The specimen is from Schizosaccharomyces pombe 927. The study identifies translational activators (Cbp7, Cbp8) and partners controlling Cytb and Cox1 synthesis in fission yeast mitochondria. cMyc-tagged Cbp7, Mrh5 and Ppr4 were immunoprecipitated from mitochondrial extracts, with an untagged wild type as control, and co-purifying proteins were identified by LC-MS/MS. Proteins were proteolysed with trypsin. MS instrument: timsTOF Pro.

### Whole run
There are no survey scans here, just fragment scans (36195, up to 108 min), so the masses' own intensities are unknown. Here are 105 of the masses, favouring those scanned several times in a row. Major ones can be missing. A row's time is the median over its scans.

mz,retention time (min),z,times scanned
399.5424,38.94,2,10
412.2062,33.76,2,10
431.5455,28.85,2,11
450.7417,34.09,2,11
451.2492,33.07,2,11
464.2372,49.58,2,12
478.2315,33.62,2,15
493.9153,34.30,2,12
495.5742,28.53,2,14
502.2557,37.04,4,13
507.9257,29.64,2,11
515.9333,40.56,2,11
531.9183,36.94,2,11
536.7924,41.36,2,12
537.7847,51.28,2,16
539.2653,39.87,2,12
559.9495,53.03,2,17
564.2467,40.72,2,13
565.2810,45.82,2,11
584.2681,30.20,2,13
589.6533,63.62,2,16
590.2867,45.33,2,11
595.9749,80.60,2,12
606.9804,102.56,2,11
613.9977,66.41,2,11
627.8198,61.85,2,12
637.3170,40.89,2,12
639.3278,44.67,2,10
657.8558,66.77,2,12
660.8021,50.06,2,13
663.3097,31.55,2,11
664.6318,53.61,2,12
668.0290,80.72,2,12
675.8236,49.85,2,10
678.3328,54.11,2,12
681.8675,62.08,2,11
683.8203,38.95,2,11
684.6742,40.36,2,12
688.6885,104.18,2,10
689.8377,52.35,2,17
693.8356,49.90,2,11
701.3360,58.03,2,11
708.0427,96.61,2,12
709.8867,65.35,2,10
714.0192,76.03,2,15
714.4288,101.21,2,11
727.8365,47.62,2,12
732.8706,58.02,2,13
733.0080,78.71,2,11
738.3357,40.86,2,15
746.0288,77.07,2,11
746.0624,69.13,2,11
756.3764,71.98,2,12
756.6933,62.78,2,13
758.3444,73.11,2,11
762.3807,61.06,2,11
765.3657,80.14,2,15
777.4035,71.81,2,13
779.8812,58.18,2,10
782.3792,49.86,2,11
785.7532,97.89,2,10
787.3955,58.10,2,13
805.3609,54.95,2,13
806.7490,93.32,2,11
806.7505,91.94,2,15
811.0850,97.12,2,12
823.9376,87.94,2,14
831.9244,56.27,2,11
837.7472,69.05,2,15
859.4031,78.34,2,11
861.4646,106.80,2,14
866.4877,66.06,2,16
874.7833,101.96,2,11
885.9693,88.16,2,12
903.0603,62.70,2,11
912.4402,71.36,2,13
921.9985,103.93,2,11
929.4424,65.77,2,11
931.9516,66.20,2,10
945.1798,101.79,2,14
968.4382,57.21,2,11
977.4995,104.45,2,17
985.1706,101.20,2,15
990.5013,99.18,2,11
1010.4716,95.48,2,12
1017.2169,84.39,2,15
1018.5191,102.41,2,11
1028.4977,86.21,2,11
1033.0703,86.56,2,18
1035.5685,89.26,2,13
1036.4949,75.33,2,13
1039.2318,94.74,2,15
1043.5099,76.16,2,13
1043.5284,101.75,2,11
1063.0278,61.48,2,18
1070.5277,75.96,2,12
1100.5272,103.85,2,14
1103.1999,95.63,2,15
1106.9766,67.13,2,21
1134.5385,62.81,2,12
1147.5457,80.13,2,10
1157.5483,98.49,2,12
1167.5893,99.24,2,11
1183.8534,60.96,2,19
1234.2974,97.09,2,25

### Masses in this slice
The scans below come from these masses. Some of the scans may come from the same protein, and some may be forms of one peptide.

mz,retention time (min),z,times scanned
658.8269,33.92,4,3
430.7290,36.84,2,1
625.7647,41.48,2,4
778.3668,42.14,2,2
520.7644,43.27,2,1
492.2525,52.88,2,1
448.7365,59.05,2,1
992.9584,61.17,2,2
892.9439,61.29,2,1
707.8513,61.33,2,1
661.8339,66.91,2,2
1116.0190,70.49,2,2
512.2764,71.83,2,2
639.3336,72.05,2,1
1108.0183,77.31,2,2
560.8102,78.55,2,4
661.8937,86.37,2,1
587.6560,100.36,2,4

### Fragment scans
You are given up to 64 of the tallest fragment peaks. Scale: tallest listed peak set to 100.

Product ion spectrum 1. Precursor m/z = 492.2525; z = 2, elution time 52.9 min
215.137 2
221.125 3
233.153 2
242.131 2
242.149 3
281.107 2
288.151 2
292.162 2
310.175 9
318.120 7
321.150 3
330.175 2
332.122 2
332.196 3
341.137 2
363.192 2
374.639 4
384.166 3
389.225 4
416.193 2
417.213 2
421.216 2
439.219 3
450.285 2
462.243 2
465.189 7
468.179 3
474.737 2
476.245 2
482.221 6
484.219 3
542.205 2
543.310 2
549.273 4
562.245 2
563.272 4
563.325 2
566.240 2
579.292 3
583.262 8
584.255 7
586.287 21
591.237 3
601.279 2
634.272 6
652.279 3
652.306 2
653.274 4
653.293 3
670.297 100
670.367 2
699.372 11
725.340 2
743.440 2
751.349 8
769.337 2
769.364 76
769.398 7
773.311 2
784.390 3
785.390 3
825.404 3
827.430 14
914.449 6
Explained peaks: {"482.221": "y3", "583.262": "y4", "670.297": "y5", "769.364": "y6", "215.137": "b2", "318.120": "y2-NH3", "465.189": "y3-NH3", "566.240": "y4-NH3", "652.279": "y5-H2O", "653.274": "y5-NH3", "751.349": "y6-H2O"}
Ranking: {"TLVSTFC[Carbamidomethyl]R": 0.99}
Protein: ERAD-associated E3 ubiquitin-protein ligase doa10 (doa10, O60103)
Probably co-isolated: ASGAIFEYK/2 at m/z 493.25, with y2 310.175, y3 439.219, y4 586.287, y5 699.372, y7 827.430

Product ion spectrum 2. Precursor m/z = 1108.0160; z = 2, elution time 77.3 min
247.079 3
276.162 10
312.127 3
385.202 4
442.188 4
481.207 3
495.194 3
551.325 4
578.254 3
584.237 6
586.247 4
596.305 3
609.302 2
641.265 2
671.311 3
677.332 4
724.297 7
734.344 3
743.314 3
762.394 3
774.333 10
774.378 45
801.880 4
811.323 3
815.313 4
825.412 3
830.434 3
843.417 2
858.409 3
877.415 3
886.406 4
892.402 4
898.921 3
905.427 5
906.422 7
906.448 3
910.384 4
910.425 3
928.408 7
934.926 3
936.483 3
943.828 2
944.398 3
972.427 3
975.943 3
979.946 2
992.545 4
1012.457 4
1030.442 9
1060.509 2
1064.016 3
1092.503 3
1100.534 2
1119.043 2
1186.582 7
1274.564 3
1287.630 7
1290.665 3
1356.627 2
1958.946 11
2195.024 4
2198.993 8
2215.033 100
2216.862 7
Explained peaks: {"276.162": "y2", "677.332": "y6", "774.378": "y7", "905.427": "y8", "1186.582": "y11", "1287.630": "y12", "584.237": "b5", "641.265": "b6", "928.408": "b9", "724.297": "b7-H2O", "811.323": "b8-H2O", "910.384": "b9-H2O", "2215.033": "p"}
Ranking: {"YTFGDGTSVTPALMPANTDTR": 0.90}
Protein: Uncharacterized carboxypeptidase C24C9.08 (SPAC24C9.08, O13968)

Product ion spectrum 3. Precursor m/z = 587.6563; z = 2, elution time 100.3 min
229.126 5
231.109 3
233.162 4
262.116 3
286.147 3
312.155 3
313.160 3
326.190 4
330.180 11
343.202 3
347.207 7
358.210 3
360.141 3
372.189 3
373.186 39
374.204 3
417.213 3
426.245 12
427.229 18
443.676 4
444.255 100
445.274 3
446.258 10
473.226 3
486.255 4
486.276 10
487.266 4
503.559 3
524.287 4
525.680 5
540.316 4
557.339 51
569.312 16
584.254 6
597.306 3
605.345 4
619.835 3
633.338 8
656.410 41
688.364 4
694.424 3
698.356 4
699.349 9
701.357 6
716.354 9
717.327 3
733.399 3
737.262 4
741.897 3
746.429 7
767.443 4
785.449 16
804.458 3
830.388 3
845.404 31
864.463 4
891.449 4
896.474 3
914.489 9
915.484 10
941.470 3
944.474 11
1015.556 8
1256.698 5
Explained peaks: nothing assigned
Ranking: not identified

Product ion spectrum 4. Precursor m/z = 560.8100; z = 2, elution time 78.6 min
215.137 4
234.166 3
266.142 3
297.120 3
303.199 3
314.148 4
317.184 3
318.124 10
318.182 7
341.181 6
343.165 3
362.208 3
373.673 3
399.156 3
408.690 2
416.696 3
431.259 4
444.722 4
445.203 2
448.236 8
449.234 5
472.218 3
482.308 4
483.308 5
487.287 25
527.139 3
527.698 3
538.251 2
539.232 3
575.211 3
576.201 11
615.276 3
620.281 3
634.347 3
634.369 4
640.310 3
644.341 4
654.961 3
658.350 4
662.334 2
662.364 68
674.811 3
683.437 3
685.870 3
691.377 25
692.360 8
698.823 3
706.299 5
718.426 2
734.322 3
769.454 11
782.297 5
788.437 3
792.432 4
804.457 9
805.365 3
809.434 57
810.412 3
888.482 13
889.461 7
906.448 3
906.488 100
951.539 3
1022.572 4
Explained peaks: {"448.236": "y3", "662.364": "y5", "809.434": "y6", "906.488": "y7", "215.137": "b2", "318.124": "y2-NH3", "888.482": "y7-H2O", "889.461": "y7-NH3", "362.208": "internal FTI"}
Ranking: {"TIPFTILC[Carbamidomethyl]R": 0.98}
Protein: ERAD-associated E3 ubiquitin-protein ligase doa10 (doa10, O60103)

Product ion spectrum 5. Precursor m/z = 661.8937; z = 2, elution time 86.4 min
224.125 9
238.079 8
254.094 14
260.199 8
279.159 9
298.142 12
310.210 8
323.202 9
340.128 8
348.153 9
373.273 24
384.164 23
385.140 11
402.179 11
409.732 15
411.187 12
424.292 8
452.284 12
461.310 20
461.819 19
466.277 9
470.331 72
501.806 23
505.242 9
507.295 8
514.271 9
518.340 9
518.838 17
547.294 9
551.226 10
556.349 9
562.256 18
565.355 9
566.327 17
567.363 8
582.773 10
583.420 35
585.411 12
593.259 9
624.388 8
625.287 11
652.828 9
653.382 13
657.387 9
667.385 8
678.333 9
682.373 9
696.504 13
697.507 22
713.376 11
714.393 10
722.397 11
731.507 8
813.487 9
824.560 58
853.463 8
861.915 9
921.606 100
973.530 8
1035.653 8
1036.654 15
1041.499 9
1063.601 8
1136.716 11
Explained peaks: {"260.199": "y2", "470.331": "y4", "583.420": "y5", "696.504": "y6", "824.560": "y7", "921.606": "y8", "461.310": "y8^2", "1035.653": "y9", "518.340": "y9^2", "1136.716": "y10", "402.179": "b3", "853.463": "b7", "1063.601": "b9", "384.164": "b3-H2O", "653.382": "p-NH3^2"}
Ranking: {"WTNPQILPLLK": 0.99}
Protein: ERAD-associated E3 ubiquitin-protein ligase doa10 (doa10, O60103)

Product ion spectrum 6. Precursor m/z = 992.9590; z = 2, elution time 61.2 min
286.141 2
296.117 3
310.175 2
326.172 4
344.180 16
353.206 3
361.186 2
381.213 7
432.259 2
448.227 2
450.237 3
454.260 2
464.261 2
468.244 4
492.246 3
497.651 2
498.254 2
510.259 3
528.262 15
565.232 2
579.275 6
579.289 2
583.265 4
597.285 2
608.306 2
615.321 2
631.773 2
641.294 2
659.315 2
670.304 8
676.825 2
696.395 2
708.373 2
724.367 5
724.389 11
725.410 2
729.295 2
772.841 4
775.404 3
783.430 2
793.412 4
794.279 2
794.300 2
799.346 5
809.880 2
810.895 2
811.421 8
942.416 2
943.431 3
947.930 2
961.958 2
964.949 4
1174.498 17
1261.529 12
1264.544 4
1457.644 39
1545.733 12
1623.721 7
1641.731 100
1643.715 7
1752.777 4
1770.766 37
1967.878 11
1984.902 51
Explained peaks: {"310.175": "y2", "381.213": "y3", "583.265": "y5", "670.304": "y6", "799.346": "y7", "1174.498": "y10", "1261.529": "y11", "1457.644": "y13", "772.841": "y14^2", "1641.731": "y15", "1770.766": "y16", "942.416": "y17^2", "344.180": "b3", "528.262": "b5", "724.389": "b7", "811.421": "b8", "1623.721": "y15-H2O", "1752.777": "y16-H2O", "326.172": "b3-H2O", "510.259": "b5-H2O", "793.412": "b8-H2O", "696.395": "a7", "1984.902": "p", "468.244": "internal PSPVS"}
Ranking: {"TLEPSPVSPYDESSDAYK": 0.99}
Protein: Uncharacterized carboxypeptidase C24C9.08 (SPAC24C9.08, O13968)

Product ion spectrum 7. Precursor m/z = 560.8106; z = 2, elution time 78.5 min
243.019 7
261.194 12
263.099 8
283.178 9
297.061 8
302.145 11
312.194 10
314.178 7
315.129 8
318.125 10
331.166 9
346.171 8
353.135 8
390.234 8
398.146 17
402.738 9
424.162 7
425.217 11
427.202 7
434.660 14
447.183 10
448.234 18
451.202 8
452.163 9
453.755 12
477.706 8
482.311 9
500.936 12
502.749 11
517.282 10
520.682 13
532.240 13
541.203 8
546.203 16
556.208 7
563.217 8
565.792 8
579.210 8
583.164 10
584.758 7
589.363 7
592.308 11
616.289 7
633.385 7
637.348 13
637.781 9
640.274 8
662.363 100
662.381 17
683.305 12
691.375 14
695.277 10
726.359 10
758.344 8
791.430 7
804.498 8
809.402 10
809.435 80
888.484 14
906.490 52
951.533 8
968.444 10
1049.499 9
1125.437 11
The same precursor as scan 4 and at about the same time. Recurring here: scan 4's y3, y5, y6 and y7.
Explained peaks: {"448.234": "y3", "662.363": "y5", "809.435": "y6", "906.490": "y7", "453.755": "y7^2", "312.194": "b3", "318.125": "y2-NH3", "791.430": "y6-H2O", "888.484": "y7-H2O"}
Ranking: {"TIPFTILC[Carbamidomethyl]R": 0.98}
Protein: ERAD-associated E3 ubiquitin-protein ligase doa10 (doa10, O60103)

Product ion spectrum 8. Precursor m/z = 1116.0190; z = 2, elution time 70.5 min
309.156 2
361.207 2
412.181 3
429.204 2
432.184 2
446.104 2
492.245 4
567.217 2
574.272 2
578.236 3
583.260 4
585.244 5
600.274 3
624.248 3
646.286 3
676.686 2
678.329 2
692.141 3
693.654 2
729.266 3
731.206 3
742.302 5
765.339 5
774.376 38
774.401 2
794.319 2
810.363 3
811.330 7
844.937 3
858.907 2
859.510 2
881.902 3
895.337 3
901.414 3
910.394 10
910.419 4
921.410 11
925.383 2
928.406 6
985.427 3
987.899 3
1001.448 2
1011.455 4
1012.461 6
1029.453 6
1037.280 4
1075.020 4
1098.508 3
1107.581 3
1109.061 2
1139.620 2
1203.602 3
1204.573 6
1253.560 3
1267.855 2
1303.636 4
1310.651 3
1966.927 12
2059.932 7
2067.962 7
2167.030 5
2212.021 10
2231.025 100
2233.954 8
Compared with scan 2, this peptide measures about 16.01 Da heavier. The peaks in common include scan 2's b9 and y7. Moved by the same mass: scan 2's y12 to 1303.636.
Explained peaks: {"492.245": "y4", "774.376": "y7", "921.410": "y8", "1303.636": "y12", "881.902": "y17^2", "910.419": "y18^2", "1966.927": "y19", "2067.962": "y20", "412.181": "b3", "742.302": "b7", "928.406": "b9", "1029.453": "b10", "1310.651": "b13", "901.414": "y18-H2O^2", "811.330": "b8-H2O", "910.394": "b9-H2O", "1011.455": "b10-H2O", "2231.025": "p"}
Ranking: {"YTFGDGTSVTPALM[Oxidation]PANTDTR": 0.99}
Protein: Uncharacterized carboxypeptidase C24C9.08 (SPAC24C9.08, O13968)

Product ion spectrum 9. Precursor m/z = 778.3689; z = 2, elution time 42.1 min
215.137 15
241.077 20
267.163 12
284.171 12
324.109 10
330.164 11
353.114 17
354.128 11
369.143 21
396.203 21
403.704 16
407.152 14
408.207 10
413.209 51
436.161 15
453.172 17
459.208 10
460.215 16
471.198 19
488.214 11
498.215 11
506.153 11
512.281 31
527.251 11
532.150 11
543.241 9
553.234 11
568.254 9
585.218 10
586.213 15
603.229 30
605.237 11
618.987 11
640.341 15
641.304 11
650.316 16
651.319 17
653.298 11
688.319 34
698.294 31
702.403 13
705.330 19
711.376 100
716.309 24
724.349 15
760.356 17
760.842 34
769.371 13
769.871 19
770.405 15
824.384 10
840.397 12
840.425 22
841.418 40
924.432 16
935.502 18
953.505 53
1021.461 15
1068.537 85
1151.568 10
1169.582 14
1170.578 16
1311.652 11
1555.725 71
Explained peaks: {"284.171": "y2", "413.209": "y3", "512.281": "y4", "640.341": "y5", "711.376": "y6", "840.425": "y7", "953.505": "y8", "1068.537": "y9", "1169.582": "y10", "603.229": "b5", "716.309": "b6", "935.502": "y8-H2O", "1151.568": "y10-H2O", "641.304": "y11-NH3^2", "705.330": "y12-NH3^2", "369.143": "b3-H2O", "585.218": "b5-H2O", "698.294": "b6-H2O", "688.319": "a6", "769.371": "p-H2O^2", "1555.725": "p", "330.164": "internal TDL", "459.208": "internal ETDL", "769.871": "p-H2O^2 isotope", "1170.578": "y10 isotope"}
Ranking: {"EQETDLEAQVEHK": 0.99}
Protein: Uncharacterized carboxypeptidase C24C9.08 (SPAC24C9.08, O13968)

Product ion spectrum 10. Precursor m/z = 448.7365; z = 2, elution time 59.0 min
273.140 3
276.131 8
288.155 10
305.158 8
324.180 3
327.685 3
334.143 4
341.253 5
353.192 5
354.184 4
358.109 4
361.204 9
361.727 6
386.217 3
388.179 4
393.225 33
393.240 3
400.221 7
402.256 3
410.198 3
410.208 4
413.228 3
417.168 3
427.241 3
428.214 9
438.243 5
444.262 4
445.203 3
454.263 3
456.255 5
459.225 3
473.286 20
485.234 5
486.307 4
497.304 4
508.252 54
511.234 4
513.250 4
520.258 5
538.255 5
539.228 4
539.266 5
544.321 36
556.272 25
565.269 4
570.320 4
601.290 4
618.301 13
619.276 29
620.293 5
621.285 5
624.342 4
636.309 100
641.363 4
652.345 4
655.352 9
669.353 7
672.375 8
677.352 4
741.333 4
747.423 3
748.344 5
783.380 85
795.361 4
Explained peaks: {"393.225": "y3", "508.252": "y4", "636.309": "y5", "783.380": "y6", "305.158": "y2-NH3", "618.301": "y5-H2O", "619.276": "y5-NH3"}
Ranking: {"LFQDAFR": 0.99}
Protein: ERAD-associated E3 ubiquitin-protein ligase doa10 (doa10, O60103)

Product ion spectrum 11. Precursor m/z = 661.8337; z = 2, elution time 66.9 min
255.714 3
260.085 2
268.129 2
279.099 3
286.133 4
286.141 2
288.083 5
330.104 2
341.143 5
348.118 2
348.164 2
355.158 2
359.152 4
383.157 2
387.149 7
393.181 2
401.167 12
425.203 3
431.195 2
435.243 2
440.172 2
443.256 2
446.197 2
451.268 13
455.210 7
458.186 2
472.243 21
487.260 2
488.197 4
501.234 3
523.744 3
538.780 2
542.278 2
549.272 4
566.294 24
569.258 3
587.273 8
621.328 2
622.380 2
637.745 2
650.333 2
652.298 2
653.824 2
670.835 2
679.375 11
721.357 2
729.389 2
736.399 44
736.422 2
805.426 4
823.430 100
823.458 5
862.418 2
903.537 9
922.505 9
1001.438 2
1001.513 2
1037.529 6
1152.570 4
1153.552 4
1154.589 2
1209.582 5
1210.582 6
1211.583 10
Explained peaks: {"451.268": "y3", "566.294": "y4", "679.375": "y5", "736.399": "y6", "823.430": "y7", "922.505": "y8", "1037.529": "y9", "1152.570": "y10", "1209.582": "y11", "286.141": "b3", "401.167": "b4", "587.273": "b6", "549.272": "y4-NH3", "805.426": "y7-H2O", "268.129": "b3-H2O", "383.157": "b4-H2O", "569.258": "b6-H2O", "279.099": "internal DY", "288.083": "internal GDD", "387.149": "internal GDDV", "1210.582": "y11 isotope"}
Ranking: {"LGDDVSGIDYIR": 0.99}
Protein: Uncharacterized carboxypeptidase C24C9.08 (SPAC24C9.08, O13968)

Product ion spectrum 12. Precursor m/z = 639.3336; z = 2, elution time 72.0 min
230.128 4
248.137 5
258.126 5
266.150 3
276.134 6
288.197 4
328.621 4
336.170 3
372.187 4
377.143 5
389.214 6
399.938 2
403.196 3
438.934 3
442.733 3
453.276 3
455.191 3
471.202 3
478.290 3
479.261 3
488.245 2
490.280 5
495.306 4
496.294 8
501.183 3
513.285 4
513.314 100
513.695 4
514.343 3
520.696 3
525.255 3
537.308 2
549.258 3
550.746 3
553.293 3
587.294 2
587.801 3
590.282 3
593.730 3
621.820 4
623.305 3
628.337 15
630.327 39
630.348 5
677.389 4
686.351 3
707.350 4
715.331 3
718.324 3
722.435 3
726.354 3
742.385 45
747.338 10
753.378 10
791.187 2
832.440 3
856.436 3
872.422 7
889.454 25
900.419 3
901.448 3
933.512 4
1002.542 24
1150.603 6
Explained peaks: {"513.314": "y4", "628.337": "y5", "742.385": "y6", "889.454": "y7", "1002.542": "y8", "276.134": "b2", "389.214": "b3", "495.306": "y4-H2O", "872.422": "y7-NH3", "258.126": "b2-H2O", "372.187": "b3-NH3", "747.338": "b6-H2O", "248.137": "a2", "630.327": "p-H2O^2", "377.143": "internal FND", "455.191": "internal NDPQ"}
Ranking: {"QFLFNDPQIR": 0.99}
Protein: ERAD-associated E3 ubiquitin-protein ligase doa10 (doa10, O60103)

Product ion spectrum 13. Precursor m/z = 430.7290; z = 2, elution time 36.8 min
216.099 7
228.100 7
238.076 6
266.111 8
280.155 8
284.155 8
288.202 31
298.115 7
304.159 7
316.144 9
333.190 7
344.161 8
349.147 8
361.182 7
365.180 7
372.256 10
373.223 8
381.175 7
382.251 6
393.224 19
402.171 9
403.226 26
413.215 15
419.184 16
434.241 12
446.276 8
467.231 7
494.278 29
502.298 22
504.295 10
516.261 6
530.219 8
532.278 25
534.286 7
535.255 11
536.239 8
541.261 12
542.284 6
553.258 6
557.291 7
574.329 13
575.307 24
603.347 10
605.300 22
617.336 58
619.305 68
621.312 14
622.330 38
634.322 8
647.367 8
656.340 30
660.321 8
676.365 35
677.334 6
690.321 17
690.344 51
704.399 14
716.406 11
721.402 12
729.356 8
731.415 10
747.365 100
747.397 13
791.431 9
Explained peaks: {"304.159": "y2", "419.184": "y3", "532.278": "y4", "619.305": "y5", "690.344": "y6", "747.365": "y7", "557.291": "b6", "729.356": "y7-H2O", "365.180": "y7-H2O^2", "216.099": "internal GAS"}
Ranking: {"LGASIDER": 0.99}
Protein: 5'-AMP-activated protein kinase subunit beta (amk2, P78789)

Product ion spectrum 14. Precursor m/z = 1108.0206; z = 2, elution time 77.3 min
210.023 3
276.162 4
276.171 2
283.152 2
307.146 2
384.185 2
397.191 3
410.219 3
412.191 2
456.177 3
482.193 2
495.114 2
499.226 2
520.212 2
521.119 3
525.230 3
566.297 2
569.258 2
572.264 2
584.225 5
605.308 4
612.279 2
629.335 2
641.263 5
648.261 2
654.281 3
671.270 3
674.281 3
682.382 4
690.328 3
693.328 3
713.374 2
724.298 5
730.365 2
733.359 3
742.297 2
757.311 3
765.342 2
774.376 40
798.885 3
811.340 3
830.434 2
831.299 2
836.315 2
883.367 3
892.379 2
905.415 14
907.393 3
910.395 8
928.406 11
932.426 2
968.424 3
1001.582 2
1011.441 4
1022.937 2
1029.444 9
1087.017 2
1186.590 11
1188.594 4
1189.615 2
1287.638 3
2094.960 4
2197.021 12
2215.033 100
The same precursor as scan 2 and at about the same time. The peaks in common include that scan's b5, b6, b9, y2, y7, y8, y11 and y12.
Explained peaks: {"276.171": "y2", "774.376": "y7", "905.415": "y8", "1186.590": "y11", "1287.638": "y12", "412.191": "b3", "584.225": "b5", "641.263": "b6", "742.297": "b7", "928.406": "b9", "1029.444": "b10", "724.298": "b7-H2O", "811.340": "b8-H2O", "910.395": "b9-H2O", "1011.441": "b10-H2O", "384.185": "a3", "2215.033": "p"}
Ranking: {"YTFGDGTSVTPALMPANTDTR": 0.90}
Protein: Uncharacterized carboxypeptidase C24C9.08 (SPAC24C9.08, O13968)

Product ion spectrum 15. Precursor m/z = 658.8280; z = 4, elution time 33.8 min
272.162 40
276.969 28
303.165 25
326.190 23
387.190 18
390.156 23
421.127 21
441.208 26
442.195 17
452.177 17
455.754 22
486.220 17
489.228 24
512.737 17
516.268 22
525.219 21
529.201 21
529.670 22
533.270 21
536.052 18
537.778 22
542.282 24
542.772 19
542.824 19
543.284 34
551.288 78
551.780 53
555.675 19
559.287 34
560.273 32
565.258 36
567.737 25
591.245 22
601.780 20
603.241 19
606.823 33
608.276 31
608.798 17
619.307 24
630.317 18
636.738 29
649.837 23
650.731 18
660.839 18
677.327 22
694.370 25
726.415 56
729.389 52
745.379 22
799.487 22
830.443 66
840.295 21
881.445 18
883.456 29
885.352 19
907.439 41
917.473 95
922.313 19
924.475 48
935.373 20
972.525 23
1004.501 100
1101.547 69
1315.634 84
Explained peaks: nothing assigned
Ranking: no confident match

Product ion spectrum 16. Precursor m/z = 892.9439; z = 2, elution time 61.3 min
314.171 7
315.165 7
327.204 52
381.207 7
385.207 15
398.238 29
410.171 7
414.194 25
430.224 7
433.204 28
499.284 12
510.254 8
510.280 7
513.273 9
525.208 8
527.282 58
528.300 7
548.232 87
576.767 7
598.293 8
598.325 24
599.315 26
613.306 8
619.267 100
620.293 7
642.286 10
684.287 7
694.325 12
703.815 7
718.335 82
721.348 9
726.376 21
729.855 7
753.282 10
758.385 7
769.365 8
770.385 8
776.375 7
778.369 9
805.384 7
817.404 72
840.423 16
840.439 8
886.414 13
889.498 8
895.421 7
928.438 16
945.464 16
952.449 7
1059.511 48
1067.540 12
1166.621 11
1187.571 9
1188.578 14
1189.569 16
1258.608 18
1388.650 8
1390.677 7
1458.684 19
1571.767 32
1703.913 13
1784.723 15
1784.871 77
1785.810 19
Explained peaks: {"433.204": "y3", "548.232": "y4", "619.267": "y5", "718.335": "y6", "817.404": "y7", "945.464": "y8", "1059.511": "y9", "1187.571": "y10", "1258.608": "y11", "694.325": "y12^2", "1458.684": "y13", "729.855": "y13^2", "1571.767": "y14", "327.204": "b3", "398.238": "b4", "527.282": "b5", "598.325": "b6", "726.376": "b7", "840.423": "b8", "1067.540": "b10", "1166.621": "b11", "928.438": "y8-NH3", "381.207": "b4-NH3", "510.254": "b5-NH3", "499.284": "a5", "1784.871": "p", "314.171": "internal IAE", "385.207": "internal IAEA"}
Ranking: {"NVIAEAQNQVVADEER": 0.99}
Protein: ERAD-associated E3 ubiquitin-protein ligase doa10 (doa10, O60103)

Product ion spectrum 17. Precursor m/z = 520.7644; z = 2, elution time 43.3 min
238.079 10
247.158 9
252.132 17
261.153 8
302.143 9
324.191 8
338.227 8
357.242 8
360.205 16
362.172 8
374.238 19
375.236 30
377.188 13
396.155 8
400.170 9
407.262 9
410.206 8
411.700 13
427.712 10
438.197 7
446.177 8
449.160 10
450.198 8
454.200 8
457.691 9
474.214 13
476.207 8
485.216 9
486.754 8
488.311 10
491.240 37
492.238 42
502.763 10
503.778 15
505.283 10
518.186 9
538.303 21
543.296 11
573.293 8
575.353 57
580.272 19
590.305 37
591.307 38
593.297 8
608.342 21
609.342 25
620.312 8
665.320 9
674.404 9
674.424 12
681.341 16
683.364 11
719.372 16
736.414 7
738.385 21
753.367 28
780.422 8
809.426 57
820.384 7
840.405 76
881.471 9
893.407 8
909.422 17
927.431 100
Explained peaks: {"360.205": "y3", "491.240": "y4", "590.305": "y5", "753.367": "y6", "377.188": "y6^2", "840.405": "y7", "927.431": "y8", "681.341": "b6", "474.214": "y4-NH3", "411.700": "y7-H2O^2", "909.422": "y8-H2O"}
Ranking: {"LSSYVMGQR": 0.99}
Protein: ERAD-associated E3 ubiquitin-protein ligase doa10 (doa10, O60103)

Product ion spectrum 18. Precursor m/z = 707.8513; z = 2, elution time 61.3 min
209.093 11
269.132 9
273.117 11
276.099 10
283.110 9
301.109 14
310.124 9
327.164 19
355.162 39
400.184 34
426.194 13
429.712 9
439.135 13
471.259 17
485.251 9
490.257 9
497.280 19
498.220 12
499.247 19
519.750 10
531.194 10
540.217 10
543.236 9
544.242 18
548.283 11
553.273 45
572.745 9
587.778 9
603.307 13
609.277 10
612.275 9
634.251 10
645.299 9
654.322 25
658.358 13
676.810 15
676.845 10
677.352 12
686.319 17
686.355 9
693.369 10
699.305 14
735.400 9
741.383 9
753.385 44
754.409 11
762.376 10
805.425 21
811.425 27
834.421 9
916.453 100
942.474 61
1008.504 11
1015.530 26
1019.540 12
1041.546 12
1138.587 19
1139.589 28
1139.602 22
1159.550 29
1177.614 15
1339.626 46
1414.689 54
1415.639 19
Explained peaks: {"553.273": "y5", "654.322": "y6", "753.385": "y7", "916.453": "y8", "1015.530": "y9", "301.109": "b4", "400.184": "b5", "499.247": "b6", "273.117": "a4", "471.259": "a6", "1414.689": "p"}
Ranking: {"GGGEVVYVTGSFSR": 0.90}
Protein: 5'-AMP-activated protein kinase subunit beta (amk2, P78789)

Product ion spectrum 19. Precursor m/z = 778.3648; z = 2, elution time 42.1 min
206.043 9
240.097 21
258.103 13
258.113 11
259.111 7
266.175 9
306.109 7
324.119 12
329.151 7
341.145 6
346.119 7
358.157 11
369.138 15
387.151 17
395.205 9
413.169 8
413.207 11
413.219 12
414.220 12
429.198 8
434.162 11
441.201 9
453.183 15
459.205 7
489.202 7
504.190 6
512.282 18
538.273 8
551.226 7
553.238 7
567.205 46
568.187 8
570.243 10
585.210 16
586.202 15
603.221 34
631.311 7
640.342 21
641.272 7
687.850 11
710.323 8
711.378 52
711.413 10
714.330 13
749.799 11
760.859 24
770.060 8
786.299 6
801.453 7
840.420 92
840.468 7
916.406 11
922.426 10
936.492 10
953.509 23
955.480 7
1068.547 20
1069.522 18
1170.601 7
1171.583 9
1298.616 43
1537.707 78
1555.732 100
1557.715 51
Same precursor as scan 9 and at about the same time. Recurring here: that scan's b5, y3, y4, y5, y6, y7, y8 and y9.
Explained peaks: {"413.219": "y3", "512.282": "y4", "640.342": "y5", "711.378": "y6", "840.420": "y7", "953.509": "y8", "1068.547": "y9", "1298.616": "y11", "258.113": "b2", "387.151": "b3", "603.221": "b5", "916.406": "b8", "395.205": "y3-H2O", "936.492": "y8-NH3", "240.097": "b2-H2O", "369.138": "b3-H2O", "585.210": "b5-H2O", "586.202": "b5-NH3", "1555.732": "p", "429.198": "internal DLEA"}
Ranking: {"EQETDLEAQVEHK": 0.99}
Protein: Uncharacterized carboxypeptidase C24C9.08 (SPAC24C9.08, O13968)

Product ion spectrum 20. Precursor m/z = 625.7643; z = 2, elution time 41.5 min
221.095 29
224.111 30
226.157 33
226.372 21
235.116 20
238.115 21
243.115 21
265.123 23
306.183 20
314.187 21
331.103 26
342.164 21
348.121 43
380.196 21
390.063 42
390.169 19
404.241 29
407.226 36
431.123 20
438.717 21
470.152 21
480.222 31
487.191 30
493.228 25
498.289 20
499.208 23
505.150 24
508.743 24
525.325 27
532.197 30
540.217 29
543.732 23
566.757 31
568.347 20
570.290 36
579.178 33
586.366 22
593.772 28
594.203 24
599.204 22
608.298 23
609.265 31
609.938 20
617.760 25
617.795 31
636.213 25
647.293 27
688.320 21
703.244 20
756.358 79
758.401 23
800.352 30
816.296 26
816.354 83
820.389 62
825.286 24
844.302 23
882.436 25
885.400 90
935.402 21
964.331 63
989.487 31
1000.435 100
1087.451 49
Explained peaks: {"407.226": "y3", "570.290": "y4", "756.358": "y6", "885.400": "y7", "1000.435": "y8", "1087.451": "y9", "844.302": "b7", "226.157": "y2-H2O", "348.121": "b3-H2O"}
Ranking: {"YSDEEGYYPK": 0.98}
Protein: ERAD-associated E3 ubiquitin-protein ligase doa10 (doa10, O60103)

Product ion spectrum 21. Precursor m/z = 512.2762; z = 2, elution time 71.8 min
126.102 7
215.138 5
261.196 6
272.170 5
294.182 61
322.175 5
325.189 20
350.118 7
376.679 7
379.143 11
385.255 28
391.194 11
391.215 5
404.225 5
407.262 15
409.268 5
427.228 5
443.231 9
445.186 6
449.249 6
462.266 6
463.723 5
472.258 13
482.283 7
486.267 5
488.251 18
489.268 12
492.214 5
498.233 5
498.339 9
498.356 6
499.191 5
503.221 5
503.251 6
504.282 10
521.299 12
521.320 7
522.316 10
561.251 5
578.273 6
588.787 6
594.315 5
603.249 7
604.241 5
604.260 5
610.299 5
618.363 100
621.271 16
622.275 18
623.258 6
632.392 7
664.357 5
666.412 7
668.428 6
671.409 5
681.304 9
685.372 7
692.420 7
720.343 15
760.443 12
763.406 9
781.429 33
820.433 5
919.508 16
Explained peaks: {"294.182": "y2", "407.262": "y3", "521.299": "y4", "618.363": "y5", "781.429": "y6", "391.215": "y6^2", "503.251": "b4", "504.282": "y4-NH3", "215.138": "a2", "325.189": "internal PNI", "472.258": "internal PNIF", "488.251": "internal LYPN"}
Ranking: {"ELYPNIFK": 0.98}
Protein: Uncharacterized carboxypeptidase C24C9.08 (SPAC24C9.08, O13968)

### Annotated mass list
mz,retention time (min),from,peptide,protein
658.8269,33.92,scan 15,not assigned,-
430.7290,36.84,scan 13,LGASIDER,amk2
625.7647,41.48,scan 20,YSDEEGYYPK,doa10
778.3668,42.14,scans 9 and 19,EQETDLEAQVEHK,SPAC24C9.08
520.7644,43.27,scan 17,LSSYVMGQR,doa10
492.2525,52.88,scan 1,TLVSTFC[Carbamidomethyl]R,doa10
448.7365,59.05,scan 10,LFQDAFR,doa10
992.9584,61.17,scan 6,TLEPSPVSPYDESSDAYK,SPAC24C9.08
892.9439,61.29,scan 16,NVIAEAQNQVVADEER,doa10
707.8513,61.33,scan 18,GGGEVVYVTGSFSR,amk2
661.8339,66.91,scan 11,LGDDVSGIDYIR,SPAC24C9.08
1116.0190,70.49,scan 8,YTFGDGTSVTPALM[Oxidation]PANTDTR,SPAC24C9.08
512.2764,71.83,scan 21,ELYPNIFK,SPAC24C9.08
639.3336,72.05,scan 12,QFLFNDPQIR,doa10
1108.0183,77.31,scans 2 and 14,YTFGDGTSVTPALMPANTDTR,SPAC24C9.08
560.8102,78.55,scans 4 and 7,TIPFTILC[Carbamidomethyl]R,doa10
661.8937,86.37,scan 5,WTNPQILPLLK,doa10
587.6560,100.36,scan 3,not assigned,-

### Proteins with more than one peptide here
- Scans 1, 4, 5, 7, 10, 12, 16, 17 and 20: 8 peptides of ERAD-associated E3 ubiquitin-protein ligase doa10 (doa10, O60103). These scans cover residues 71-79, 401-416, 636-645, 842-849, 853-871, 1123-1129 and 1132-1142 of its 1242 residues.
- Scans 2, 6, 8, 9, 11, 14, 19 and 21: 5 peptides of Uncharacterized carboxypeptidase C24C9.08 (SPAC24C9.08, O13968). These scans cover residues 20-32, 101-112, 159-166, 492-509 and 517-537 of its 596 residues.
- Scans 13 and 18: 2 peptides of 5'-AMP-activated protein kinase subunit beta (amk2, P78789). These scans cover residues 107-120 and 182-189 of its 298 residues.